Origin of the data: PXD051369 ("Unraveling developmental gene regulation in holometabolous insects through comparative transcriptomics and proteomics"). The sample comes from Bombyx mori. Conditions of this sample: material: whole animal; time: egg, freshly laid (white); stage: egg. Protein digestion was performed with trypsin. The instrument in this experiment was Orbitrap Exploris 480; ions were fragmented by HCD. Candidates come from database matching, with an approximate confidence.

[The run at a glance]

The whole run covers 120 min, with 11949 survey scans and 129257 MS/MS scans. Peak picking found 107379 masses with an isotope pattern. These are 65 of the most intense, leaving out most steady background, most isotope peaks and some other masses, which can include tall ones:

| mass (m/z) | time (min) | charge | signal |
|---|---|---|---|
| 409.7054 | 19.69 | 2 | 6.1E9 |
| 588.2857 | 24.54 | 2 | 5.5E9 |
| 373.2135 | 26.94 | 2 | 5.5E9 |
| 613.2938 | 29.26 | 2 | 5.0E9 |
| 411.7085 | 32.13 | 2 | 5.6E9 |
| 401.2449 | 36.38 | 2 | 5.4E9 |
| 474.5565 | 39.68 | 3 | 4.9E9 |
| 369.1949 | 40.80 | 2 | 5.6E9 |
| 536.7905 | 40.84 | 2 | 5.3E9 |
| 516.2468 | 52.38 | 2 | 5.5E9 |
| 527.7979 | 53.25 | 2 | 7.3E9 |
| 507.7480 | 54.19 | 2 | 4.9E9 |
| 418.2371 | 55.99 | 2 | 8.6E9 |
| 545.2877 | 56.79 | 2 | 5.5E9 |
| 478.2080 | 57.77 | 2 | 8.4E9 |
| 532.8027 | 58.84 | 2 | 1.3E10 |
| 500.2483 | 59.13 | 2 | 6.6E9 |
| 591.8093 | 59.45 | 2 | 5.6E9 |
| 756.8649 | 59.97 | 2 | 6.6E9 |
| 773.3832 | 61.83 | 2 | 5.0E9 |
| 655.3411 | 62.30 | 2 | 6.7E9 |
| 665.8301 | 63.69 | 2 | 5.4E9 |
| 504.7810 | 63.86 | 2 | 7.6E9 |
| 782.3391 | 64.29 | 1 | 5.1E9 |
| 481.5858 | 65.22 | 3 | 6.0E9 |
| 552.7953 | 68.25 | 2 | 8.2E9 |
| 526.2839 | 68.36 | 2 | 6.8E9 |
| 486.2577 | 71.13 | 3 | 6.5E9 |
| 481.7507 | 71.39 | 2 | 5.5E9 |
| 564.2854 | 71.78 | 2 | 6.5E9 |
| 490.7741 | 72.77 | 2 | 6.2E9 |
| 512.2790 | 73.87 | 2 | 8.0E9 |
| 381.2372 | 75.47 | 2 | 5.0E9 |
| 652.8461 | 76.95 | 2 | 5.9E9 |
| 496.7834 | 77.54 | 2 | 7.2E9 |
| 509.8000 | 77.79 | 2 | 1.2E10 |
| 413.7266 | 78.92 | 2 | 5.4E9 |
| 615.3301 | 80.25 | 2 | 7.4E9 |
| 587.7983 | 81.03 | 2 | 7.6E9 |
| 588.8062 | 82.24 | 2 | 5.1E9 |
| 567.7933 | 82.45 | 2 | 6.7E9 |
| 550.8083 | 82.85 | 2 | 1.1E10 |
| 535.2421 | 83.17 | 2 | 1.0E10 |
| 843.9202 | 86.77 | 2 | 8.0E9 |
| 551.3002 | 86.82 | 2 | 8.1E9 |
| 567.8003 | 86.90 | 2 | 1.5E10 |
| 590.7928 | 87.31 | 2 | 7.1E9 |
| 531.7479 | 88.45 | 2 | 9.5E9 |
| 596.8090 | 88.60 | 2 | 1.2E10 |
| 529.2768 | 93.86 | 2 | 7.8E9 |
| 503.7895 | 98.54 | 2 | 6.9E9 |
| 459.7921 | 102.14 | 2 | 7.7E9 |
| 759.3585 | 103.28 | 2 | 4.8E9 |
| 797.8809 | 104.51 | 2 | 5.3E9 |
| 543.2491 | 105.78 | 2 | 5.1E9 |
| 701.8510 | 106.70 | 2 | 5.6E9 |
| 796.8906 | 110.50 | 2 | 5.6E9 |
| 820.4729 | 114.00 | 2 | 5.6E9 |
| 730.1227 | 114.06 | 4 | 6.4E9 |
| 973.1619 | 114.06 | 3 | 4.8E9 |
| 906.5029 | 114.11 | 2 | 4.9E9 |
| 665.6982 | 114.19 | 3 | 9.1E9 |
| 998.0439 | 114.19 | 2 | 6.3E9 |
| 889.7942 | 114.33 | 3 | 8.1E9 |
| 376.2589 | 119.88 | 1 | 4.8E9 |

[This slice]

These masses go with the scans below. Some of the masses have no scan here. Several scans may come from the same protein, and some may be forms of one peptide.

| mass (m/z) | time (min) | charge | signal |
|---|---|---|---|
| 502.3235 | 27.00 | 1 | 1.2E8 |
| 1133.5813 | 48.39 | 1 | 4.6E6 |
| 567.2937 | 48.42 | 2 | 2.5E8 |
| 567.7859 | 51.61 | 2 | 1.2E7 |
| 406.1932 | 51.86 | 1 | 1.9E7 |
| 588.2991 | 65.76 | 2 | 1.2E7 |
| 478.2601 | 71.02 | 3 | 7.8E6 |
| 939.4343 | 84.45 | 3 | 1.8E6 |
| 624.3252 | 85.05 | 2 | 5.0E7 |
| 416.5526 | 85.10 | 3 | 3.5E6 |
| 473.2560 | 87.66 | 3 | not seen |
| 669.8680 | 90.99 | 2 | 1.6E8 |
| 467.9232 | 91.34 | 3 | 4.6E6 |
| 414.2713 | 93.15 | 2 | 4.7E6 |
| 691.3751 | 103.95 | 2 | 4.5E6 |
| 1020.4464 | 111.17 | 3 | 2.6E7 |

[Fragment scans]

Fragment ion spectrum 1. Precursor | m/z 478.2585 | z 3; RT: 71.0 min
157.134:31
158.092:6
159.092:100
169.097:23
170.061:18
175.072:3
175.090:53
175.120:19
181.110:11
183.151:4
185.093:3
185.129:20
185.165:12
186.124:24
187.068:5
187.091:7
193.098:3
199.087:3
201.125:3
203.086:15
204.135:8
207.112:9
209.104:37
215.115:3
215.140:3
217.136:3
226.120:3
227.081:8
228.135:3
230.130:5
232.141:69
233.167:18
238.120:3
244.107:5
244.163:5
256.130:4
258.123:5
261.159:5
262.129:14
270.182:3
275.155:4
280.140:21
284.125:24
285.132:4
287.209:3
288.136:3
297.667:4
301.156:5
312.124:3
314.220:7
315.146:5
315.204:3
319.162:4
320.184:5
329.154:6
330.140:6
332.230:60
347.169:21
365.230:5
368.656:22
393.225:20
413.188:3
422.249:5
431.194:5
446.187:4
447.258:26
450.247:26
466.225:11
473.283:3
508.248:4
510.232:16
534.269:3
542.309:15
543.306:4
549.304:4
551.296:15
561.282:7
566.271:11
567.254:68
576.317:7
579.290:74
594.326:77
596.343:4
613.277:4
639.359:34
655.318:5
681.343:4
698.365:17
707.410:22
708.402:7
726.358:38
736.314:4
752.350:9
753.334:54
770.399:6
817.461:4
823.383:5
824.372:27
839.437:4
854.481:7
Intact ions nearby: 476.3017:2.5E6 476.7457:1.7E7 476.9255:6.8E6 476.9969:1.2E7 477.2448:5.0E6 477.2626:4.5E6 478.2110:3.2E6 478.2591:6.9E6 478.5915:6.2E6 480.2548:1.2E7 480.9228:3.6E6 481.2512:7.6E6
Top candidate: HAALGEFIFDKK(cam)
How sure: tentative, 50%
Runners-up: HAALGEFIFDK(cam)K (speculative, 25%)
Annotated peaks, assuming the first:
y4 594.326
b6 579.290
y2 332.230
b7 726.358
b2 209.104
y3 447.258
b5 450.247
y1-H2O 186.124
y5 707.410
b3 280.140
b4 393.225
a7 698.365
a6 551.296
b3-H2O 262.129
a2 181.110
y1 204.135
b6-H2O 561.282
y6 854.481
y2-H2O 314.220
y4-H2O 576.317
a4 365.230
a5 422.249
y4²⁺ 297.667
b8 839.437
y2-NH3 315.204

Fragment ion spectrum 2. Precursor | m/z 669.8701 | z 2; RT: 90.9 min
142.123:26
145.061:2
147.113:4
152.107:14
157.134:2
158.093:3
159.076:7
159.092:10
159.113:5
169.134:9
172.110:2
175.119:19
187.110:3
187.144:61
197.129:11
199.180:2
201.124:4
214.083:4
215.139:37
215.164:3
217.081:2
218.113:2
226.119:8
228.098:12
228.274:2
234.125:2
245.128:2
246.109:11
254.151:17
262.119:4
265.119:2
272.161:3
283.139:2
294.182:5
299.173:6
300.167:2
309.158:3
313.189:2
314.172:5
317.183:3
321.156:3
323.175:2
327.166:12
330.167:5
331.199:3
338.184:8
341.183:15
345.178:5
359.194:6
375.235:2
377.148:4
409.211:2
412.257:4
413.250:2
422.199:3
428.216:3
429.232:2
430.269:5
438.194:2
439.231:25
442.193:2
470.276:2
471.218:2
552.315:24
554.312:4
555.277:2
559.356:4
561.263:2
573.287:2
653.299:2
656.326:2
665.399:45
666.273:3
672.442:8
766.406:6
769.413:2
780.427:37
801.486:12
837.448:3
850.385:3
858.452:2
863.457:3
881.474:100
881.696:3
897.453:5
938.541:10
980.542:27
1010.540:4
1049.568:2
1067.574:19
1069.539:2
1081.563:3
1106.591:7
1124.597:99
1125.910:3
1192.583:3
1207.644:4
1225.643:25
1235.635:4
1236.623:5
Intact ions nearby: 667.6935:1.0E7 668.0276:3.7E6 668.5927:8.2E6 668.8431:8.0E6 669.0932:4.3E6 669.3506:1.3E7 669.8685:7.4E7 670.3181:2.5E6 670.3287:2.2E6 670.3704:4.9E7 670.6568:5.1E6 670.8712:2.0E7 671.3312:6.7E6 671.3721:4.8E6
Top candidate: LTGSVTDLITYR
How sure: firm, 99%
Annotated peaks:
y7 881.474
y10 1124.597
a2 187.144
y5 665.399
b2 215.139
y6 780.427
y8 980.542
y11 1225.643
y3 439.231
y4 552.315
y1 175.119
y9 1067.574
b3-H2O 254.151
b4-H2O 341.183
int(TGS-H2O) 228.098
b2-H2O 197.129
int(TGS) 246.109
y2 338.184
int(TG) 159.076
y10-H2O 1106.591
b4 359.194
int(SV-CO) 159.113
int(TDL) 330.167
int(TGSV) 345.178
y11-H2O 1207.644
int(VT) 201.124
int(SV) 187.110
y7-H2O 863.457
y2-NH3 321.156
a4 331.199
y3-NH3 422.199
b3 272.161
y1-NH3 158.093
b8-H2O 769.413
int(TY) 265.119
int(TD) 217.081
y9-H2O 1049.568
b7-H2O 656.326
int(VTDL) 429.232
int(GS) 145.061

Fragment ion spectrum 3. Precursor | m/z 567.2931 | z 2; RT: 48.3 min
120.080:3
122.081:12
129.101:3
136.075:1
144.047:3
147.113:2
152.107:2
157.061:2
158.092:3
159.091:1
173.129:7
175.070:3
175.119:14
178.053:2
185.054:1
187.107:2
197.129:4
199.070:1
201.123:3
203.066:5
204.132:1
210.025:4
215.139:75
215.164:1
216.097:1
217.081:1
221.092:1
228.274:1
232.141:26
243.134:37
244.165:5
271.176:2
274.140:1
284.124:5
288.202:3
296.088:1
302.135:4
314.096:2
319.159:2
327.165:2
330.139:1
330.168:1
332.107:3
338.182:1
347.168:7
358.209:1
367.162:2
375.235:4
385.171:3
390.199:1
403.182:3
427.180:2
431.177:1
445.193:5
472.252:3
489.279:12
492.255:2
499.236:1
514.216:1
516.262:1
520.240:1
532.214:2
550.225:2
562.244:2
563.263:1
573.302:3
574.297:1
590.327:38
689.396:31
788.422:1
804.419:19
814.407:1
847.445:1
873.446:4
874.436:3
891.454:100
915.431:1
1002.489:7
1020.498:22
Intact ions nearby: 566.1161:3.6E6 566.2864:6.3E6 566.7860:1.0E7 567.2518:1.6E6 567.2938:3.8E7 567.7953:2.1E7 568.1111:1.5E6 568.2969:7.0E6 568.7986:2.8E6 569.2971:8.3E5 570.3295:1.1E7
Top candidate: LESDVTNSIR
How sure: firm, 99%
Annotated peaks:
y8 891.454
a2 215.139
y5 590.327
b2 243.134
y6 689.396
y9 1020.498
y7 804.419
y1 175.119
y4 489.279
y9-H2O 1002.489
int(VT-CO) 173.129
int(SDV-H2O) 284.124
b4 445.193
int(SD) 203.066
y3 375.235
int(SDV) 302.135
y8-H2O 873.446
y8-NH3 874.436
y1-NH3 158.092
y4-NH3 472.252
y2 288.202
y5-NH3 573.302
int(VT) 201.123
int(SDVT) 403.182
int(SD-CO) 175.070
int(ESD) 332.107
y2-NH3 271.176
b4-H2O 427.180
int(SD-H2O) 185.054
b3 330.168
int(TN) 216.097
int(ESDV) 431.177
int(ES-H2O) 199.070
y3-NH3 358.209
int(ES) 217.081

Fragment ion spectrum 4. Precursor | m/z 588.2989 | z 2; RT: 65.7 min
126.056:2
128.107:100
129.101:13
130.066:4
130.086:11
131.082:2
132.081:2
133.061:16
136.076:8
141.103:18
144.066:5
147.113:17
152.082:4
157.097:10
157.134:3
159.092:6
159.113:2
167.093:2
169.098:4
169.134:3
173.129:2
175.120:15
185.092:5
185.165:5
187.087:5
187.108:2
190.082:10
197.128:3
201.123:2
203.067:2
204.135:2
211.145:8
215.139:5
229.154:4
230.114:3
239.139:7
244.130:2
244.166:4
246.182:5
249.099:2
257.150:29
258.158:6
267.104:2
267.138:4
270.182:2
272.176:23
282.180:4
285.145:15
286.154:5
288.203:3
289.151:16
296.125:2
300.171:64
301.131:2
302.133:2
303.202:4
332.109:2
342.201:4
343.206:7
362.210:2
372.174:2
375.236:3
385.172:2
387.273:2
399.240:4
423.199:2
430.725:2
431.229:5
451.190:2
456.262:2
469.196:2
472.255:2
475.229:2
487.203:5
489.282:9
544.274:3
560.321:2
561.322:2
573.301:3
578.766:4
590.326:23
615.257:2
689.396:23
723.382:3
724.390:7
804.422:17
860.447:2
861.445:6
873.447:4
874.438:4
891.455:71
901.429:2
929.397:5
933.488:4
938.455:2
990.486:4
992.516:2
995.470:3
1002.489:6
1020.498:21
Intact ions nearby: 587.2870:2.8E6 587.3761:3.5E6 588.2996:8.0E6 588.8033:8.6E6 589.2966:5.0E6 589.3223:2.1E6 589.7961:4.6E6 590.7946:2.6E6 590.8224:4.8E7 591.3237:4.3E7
Relative to scan 3, the neutral mass is about 42.01 Da heavier. The peaks in common include scan 3's y2, y3, y4, y5, y6, y7, y8 and y9. Shifted by that mass: that scan's b2 to 285.145, b3 to 372.174, b4 to 487.203.
Top candidate: (ac)-LESDVTNSIR
How sure: fair, 80%
Annotated peaks:
a1 128.107
y8 891.455
a2 257.150
y5 590.326
y6 689.396
y9 1020.498
y7 804.422
b2 285.145
y1 175.120
y4 489.282
y9-H2O 1002.489
b4 487.203
y8-H2O 873.447
b2-H2O 267.138
y3 375.236
y5-NH3 573.301
y2 288.203
b4-H2O 469.196
int(SDV) 302.133
int(SD) 203.067
b3 372.174
y4-NH3 472.255
int(VT) 201.123
int(VT-CO) 173.129
int(ESD) 332.109

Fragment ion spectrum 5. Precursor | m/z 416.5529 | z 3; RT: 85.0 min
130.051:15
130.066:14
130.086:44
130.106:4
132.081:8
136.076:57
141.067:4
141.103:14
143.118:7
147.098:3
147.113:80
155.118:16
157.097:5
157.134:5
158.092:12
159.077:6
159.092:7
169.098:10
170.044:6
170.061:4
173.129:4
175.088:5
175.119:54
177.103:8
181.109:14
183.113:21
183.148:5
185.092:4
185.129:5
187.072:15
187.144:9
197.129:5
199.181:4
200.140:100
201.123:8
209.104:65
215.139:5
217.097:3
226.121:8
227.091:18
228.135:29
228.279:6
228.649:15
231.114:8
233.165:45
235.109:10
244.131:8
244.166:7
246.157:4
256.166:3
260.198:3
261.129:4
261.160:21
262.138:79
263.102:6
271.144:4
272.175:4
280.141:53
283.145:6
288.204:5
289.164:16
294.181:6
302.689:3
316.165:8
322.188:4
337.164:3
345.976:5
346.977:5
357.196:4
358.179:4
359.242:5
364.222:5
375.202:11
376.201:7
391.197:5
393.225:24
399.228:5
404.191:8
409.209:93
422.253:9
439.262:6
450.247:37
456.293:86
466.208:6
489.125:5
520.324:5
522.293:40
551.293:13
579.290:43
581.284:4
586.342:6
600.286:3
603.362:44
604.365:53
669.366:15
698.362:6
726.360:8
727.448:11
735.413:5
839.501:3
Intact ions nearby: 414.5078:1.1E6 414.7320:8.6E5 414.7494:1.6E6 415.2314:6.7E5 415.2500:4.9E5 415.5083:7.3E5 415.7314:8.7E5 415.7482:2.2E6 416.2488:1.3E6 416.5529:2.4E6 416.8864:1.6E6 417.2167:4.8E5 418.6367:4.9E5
Top candidate: HAALGEFIFDK
How sure: firm, 99%
Annotated peaks:
y3 409.209
y1 147.113
y2 262.138
b2 209.104
b3 280.141
y1-NH3 130.086
b6 579.290
y4 522.293
b5 450.247
b4 393.225
y5 669.366
a2 181.109
a6 551.293
a5 422.253
b7 726.360
y2-H2O 244.131
a7 698.362
y3-H2O 391.197
int(AAL) 256.166
Likely also present: NLFPALR, 2+, precursor 415.75. Ions: y1 175.119, b2 228.135, y2 288.204, y3 359.242, b3 375.202, y4 456.293, y5 603.362

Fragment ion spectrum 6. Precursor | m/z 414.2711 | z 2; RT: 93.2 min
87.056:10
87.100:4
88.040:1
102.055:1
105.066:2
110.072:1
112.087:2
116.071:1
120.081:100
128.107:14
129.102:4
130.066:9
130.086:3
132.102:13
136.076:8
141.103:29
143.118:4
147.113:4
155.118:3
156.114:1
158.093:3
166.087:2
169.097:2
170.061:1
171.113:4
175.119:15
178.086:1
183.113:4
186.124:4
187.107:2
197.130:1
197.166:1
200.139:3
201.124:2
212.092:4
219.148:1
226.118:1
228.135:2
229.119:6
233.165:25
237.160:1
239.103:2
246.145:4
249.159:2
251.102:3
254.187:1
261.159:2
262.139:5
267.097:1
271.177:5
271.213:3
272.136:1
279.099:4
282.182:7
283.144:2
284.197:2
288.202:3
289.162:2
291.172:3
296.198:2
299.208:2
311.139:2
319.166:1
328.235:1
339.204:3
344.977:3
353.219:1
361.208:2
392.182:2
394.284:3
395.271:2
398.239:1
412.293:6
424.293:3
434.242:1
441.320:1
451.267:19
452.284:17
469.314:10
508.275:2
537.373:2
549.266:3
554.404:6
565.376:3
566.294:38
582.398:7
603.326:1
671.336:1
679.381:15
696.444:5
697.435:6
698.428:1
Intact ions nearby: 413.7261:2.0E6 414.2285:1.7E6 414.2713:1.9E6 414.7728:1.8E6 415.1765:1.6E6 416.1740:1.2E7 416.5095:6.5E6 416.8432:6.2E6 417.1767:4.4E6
Top candidate: K(cam)LLGLNI
How sure: fair, 65%
Runners-up: (cam)-KLLGLNI (speculative, 25%)
Annotated peaks, assuming the first:
b4-NH3 452.284
y1 132.102
b4 469.314
Imm-N 87.056
b2-NH3 282.182
b5 582.398
y2-NH3 229.119
b3 412.293
a5 554.404
b6 696.444
y2 246.145
b3-H2O 394.284
a2 271.213
b5-NH3 565.376
b2 299.208
y2-H2O 228.135
a4 441.320
y4-H2O 398.239

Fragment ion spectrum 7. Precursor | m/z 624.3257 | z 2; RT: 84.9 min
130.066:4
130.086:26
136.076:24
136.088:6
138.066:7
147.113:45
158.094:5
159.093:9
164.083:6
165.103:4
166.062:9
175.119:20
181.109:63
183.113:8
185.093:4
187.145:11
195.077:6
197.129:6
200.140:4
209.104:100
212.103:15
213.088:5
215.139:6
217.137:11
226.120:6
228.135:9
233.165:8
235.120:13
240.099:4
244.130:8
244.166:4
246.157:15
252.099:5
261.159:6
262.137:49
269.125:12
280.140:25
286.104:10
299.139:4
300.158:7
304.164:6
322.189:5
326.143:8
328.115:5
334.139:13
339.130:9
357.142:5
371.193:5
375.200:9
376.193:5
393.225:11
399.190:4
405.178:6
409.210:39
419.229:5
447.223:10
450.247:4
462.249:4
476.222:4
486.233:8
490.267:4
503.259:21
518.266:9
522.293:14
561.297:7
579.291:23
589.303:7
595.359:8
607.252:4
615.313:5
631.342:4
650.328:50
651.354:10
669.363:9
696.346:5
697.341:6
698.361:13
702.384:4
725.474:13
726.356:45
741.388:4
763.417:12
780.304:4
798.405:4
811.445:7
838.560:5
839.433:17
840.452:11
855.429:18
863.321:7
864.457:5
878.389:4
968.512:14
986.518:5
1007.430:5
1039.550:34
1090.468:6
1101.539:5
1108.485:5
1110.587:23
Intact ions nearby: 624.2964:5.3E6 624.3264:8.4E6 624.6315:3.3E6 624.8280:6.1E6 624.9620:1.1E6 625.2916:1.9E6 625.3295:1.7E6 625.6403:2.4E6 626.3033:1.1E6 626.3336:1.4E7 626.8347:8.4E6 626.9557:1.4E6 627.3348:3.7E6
The same neutral mass as scan 5, at another charge and at about the same time. Recurring here: that scan's b5, b6, b7, y1, y2, y3, y4 and y5.
Top candidate: HAALGEFIFDK
How sure: firm, 99%
Annotated peaks:
b2 209.104
a2 181.109
y2 262.137
b7 726.356
y1 147.113
y3 409.210
y9 1039.550
y1-NH3 130.086
b3 280.140
y10 1110.587
b6 579.291
y7 855.429
y4 522.293
y8 968.512
int(GEF) 334.139
a7 698.361
b4 393.225
y5-H2O 651.354
int(LGEF) 447.223
y5 669.363
int(FI-CO) 233.165
y2-H2O 244.130
int(LGE) 300.158
int(FI) 261.159
int(ALGE) 371.193
b10 1101.539
b9 986.518
b5 450.247
y6 798.405

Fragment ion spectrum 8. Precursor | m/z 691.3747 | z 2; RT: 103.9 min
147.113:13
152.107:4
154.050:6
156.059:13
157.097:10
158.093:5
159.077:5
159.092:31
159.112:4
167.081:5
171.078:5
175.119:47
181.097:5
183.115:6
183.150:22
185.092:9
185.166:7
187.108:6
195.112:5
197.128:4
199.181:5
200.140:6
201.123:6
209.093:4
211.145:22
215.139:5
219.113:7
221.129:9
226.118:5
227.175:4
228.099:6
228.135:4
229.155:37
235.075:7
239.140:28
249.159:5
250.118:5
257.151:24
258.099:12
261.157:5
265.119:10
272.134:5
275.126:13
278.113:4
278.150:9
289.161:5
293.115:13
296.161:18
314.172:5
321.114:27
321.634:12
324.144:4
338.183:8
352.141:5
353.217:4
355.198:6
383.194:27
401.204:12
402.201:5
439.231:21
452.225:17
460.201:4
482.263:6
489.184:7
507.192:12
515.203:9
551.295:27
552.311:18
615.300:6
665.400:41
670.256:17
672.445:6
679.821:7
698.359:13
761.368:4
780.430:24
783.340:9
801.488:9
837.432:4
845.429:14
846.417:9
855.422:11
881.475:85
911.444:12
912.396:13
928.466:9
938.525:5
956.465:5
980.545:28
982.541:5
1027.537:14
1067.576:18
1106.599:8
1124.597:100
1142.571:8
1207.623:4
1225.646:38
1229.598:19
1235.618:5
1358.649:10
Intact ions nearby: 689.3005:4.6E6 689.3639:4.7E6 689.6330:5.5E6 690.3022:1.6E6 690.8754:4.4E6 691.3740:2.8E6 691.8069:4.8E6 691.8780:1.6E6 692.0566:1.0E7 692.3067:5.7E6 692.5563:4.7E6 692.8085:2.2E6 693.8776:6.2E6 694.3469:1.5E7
Compared with scan 2, this peptide measures about 43.01 Da heavier. Shared peaks include scan 2's y4, y5, y6, y7, y8, y9, y10 and y11. Shifted by that mass: scan 2's b4 to 402.201.
Top candidate: (carb)-LTGSVTDLITYR
How sure: good, 90%
Annotated peaks:
y10 1124.597
y7 881.475
y1 175.119
y5 665.400
y11 1225.646
y8 980.545
y6 780.430
y3 439.231
y9 1067.576
y4 552.311
b1 157.097
y2 338.183
y8-NH3²⁺ 482.263
y1-NH3 158.093
b4 402.201
b11 1207.623

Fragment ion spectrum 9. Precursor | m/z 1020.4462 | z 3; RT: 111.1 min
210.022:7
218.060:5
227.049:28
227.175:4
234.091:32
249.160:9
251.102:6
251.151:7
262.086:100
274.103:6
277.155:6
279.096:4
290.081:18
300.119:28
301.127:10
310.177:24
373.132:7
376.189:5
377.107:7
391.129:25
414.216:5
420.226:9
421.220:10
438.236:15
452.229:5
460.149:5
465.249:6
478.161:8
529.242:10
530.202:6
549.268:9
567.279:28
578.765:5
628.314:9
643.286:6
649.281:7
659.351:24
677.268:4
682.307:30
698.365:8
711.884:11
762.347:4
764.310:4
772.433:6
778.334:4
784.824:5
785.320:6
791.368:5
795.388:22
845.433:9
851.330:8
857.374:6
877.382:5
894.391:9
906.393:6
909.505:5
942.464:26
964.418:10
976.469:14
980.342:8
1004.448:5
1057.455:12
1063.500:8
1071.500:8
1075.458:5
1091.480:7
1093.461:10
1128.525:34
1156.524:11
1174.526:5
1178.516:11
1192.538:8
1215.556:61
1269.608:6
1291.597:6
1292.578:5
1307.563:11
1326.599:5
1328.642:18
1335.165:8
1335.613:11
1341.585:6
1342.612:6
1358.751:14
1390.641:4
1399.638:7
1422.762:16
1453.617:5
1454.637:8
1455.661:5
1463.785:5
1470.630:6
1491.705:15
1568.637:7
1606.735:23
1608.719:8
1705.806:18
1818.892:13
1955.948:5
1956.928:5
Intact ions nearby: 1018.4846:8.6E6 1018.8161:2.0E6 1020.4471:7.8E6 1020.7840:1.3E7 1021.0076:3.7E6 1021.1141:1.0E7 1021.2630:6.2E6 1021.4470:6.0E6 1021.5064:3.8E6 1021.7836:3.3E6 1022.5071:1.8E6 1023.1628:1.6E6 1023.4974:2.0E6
Top candidate: TC(cam)ESSFNDYHLVDYLSGEFLDEQYK
How sure: firm, 99%
Annotated peaks:
b2 262.086
y10 1215.556
y9 1128.525
a2 234.091
y5 682.307
y4 567.279
y7 942.464
b3 391.129
y2 310.177
y13 1606.735
y6 795.388
y14 1705.806
y11 1328.642
int(C(cam)E) 290.081
y3 438.236
y12 1491.705
y15 1818.892
int(DYHL) 529.242
int(YL-CO) 249.160
y4-H2O 549.268
y3-H2O 420.226
b4 478.161
y8 1071.500
b13 1568.637
int(HL) 251.151
y23²⁺ 1399.638
int(SGE) 274.103
int(DY-CO) 251.102
y21²⁺ 1291.597
b13²⁺ M+1 785.320
int(HLVD) 465.249
y24-H2O²⁺ 1470.630
int(NDYH) 530.202
int(YL) 277.155
b13²⁺ 784.824
int(YHL) 414.216
y16 1955.948
int(FLD) 376.189
y22-NH3²⁺ 1326.599
b12 1453.617
b4-H2O 460.149
int(DY) 279.096

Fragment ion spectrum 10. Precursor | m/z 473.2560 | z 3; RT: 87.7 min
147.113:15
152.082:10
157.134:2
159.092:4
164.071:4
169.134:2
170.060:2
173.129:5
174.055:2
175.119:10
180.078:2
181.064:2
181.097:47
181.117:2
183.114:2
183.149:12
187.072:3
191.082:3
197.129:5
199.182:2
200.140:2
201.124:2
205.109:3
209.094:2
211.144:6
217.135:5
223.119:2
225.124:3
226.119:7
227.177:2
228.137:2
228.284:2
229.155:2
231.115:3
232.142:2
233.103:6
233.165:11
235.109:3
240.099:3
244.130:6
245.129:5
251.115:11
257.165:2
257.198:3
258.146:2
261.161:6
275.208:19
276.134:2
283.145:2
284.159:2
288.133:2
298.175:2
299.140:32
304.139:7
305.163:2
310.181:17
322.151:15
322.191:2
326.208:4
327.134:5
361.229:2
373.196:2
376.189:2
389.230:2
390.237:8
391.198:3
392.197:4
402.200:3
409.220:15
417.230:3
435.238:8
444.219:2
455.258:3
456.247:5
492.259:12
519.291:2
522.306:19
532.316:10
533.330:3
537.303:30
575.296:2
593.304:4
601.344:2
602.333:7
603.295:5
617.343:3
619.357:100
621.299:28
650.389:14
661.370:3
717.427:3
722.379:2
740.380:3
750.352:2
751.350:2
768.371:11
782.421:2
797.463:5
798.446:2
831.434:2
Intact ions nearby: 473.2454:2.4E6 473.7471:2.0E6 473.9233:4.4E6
Top candidate: (ac)-HAALGEFIFDKK
How sure: good, 85%
Annotated peaks:
y4 537.303
b6 621.299
y2 275.208
b3 322.151
y1 147.113
y5 650.389
b5 492.259
b2 251.115
b7 768.371
a1 152.082
b4 435.238
y3 390.237
b3-H2O 304.139
b2-H2O 233.103
b6-H2O 603.295
y6 797.463
a6 593.304
y2-H2O 257.198
a7 740.380
int(FDK) 391.198
b4-H2O 417.230
b1 180.078
a2 223.119
int(IFD) 376.189
b7-H2O 750.352
y4-H2O 519.291

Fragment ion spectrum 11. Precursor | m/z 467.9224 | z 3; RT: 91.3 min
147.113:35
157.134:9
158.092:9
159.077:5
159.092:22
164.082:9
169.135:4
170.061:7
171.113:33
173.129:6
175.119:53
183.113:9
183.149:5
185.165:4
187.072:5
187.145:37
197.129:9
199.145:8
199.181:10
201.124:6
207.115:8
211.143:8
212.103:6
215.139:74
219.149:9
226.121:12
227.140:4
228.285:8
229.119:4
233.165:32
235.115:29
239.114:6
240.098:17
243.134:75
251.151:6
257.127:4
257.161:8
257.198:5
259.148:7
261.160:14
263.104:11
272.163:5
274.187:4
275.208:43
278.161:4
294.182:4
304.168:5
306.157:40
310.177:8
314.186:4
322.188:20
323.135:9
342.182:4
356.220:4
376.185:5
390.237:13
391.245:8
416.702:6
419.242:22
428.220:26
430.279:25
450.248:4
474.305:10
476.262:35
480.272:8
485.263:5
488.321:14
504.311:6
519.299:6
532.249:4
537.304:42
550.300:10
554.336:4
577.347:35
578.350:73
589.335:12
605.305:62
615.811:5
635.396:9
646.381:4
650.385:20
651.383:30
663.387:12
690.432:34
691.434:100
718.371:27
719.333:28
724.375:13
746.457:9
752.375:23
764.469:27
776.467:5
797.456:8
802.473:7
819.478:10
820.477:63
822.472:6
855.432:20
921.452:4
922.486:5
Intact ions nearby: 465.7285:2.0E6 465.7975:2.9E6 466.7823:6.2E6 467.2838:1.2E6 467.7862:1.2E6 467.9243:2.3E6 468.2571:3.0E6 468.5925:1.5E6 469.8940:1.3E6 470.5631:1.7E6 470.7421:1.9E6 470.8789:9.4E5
Relative to scan 10, this peptide measures about 16.00 Da lighter. The peaks in common include that scan's y1, y2, y3, y4, y5 and y6. Moved by the same mass: that scan's b1 to 164.082, b3 to 306.157, b4 to 419.242, b5 to 476.262, b6 to 605.305.
Top candidate: (+26)-HAALGEFIFDKK
How sure: good, 85%
Annotated peaks:
b6 605.305
y2 275.208
y4 537.304
b3 306.157
y1 147.113
b5 476.262
b7 752.375
b4 419.242
y5 650.385
y3 390.237
a7 724.375
b1 164.082
y6 797.456
a4 391.245
y4-H2O 519.299
y2-H2O 257.198
int(IFD) 376.185
a3 278.161

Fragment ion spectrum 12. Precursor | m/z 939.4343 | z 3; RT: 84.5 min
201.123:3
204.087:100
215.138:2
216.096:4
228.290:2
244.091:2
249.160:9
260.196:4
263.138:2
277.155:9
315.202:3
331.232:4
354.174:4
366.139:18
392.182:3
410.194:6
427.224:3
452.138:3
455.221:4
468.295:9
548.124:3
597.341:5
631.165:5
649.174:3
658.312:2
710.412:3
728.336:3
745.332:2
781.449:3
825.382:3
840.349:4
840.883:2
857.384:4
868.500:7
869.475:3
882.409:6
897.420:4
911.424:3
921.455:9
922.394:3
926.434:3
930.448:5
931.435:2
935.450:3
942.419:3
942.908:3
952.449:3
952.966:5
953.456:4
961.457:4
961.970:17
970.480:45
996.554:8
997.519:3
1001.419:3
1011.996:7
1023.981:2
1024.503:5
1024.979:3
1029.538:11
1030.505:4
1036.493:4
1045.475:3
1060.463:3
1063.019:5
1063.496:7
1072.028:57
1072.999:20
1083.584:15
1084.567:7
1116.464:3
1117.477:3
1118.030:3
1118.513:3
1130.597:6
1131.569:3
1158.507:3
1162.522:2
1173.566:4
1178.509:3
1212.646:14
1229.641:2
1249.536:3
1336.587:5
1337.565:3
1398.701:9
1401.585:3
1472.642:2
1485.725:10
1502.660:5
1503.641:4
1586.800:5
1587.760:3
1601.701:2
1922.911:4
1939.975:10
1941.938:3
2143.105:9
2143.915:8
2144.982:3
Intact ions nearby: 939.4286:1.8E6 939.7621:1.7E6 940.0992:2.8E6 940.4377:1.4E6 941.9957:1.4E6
Top candidate: APANTSWESGASALEHALK with an N-glycan of about 876 Da, composition not settled
How sure: good, 90%
Annotated peaks:
oxonium HexNAc 204.087
Y1²⁺ 1072.028
Y0²⁺ 970.480
oxonium HexHexNAc 366.139
y11 1083.584
y12 1212.646
Y0 1939.975
y14 1485.725
y4 468.295
y13 1398.701
y10 996.554
y8 868.500
y15 1586.800
y5 597.341
Y2²⁺ 1173.566
b18²⁺ 897.420
b8 857.384
y3 331.232
int(NT) 216.096
y2 260.196
b4 354.174
b5 455.221
b8-NH3 840.349
y7 781.449
b7 728.336
b10 1001.419
y6 710.412
y18-NH3²⁺ 926.434
b17²⁺ 840.883
b15 1472.642

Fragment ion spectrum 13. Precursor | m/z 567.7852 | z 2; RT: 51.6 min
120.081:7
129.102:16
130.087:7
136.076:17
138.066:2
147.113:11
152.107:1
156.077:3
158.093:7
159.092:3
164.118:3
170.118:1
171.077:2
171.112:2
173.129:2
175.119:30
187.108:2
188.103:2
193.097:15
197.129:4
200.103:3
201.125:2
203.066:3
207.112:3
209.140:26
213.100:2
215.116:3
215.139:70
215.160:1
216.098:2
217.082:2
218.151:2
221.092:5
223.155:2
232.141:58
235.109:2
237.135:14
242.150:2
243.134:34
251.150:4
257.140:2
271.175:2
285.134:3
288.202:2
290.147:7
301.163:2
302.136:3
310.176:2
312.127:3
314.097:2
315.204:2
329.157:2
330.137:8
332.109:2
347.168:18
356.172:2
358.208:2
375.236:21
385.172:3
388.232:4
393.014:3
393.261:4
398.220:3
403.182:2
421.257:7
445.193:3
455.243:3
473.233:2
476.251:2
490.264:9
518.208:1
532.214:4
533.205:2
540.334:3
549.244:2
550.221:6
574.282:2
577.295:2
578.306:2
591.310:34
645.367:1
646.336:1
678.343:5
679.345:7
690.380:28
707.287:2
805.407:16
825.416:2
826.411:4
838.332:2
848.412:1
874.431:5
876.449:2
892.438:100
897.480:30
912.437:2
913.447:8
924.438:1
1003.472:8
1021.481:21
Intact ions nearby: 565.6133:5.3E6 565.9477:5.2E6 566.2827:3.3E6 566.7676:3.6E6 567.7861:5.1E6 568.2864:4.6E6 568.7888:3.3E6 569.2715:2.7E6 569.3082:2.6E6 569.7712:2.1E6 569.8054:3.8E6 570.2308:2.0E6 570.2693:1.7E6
Against scan 3, the neutral mass is about 0.98 Da heavier. Recurring here: that scan's b2, b4, y1, y2 and y3. Moved by the same mass: scan 3's y4 to 490.264, y5 to 591.310, y6 to 690.380, y7 to 805.407, y8 to 892.438.
Top candidate: LESDVTN(deam)SIR
How sure: firm, 99%
Annotated peaks:
y8 892.438
a2 215.139
y5 591.310
b2 243.134
y1 175.119
y6 690.380
y9 1021.481
y3 375.236
y7 805.407
y4 490.264
y9-H2O 1003.472
y1-NH3 158.093
y8-H2O 874.431
b4 445.193
int(SD) 203.066
int(SDV) 302.136
int(ESD) 332.109
int(SDVT) 403.182
y5-NH3 574.282
int(VT) 201.125
int(ESD-H2O) 314.097
y2-NH3 271.175
int(ES) 217.082
y2 288.202
y4-NH3 473.233
int(VT-CO) 173.129
y3-NH3 358.208

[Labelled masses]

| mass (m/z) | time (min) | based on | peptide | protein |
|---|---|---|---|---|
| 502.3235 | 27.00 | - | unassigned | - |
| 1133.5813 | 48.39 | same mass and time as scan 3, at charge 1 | LESDVTNSIR | Ferritin (Q06FJ5) |
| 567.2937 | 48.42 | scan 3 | LESDVTNSIR | Ferritin (Q06FJ5) |
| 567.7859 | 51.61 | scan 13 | LESDVTN(deam)SIR | Ferritin (Q06FJ5) |
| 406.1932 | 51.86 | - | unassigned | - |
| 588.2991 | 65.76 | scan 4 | (ac)-LESDVTNSIR (uncertain) | Ferritin (Q06FJ5), if the peptide is right |
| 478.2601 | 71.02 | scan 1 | HAALGEFIFDKK(cam) (only a guess) | Ferritin (Q06FJ5), if the peptide is right |
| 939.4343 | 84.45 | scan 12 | APANTSWESGASALEHALK plus an N-glycan near 876 Da; its composition is open | Ferritin (Q06FJ5) |
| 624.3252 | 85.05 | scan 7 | HAALGEFIFDK | Ferritin (Q06FJ5) |
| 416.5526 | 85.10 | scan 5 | HAALGEFIFDK | Ferritin (Q06FJ5) |
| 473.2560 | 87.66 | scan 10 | (ac)-HAALGEFIFDKK | Ferritin (Q06FJ5) |
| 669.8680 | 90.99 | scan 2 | LTGSVTDLITYR | Ferritin (Q06FJ5) |
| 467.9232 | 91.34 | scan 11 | (+26)-HAALGEFIFDKK | Ferritin (Q06FJ5) |
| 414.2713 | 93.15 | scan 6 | K(cam)LLGLNI (site uncertain) | Ferritin (Q06FJ5) |
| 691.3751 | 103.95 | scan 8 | (carb)-LTGSVTDLITYR | Ferritin (Q06FJ5) |
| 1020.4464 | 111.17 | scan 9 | TC(cam)ESSFNDYHLVDYLSGEFLDEQYK | Ferritin (Q06FJ5) |

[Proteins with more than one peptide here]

- Scans 2, 3, 5, 6, 7, 8, 9, 10, 11, 12 and 13: 7 peptides of Ferritin (Q06FJ5). These scans cover residues 104-144, 149-173 and 192-209 of its 209 residues. Scans 1 and 4 may belong here too.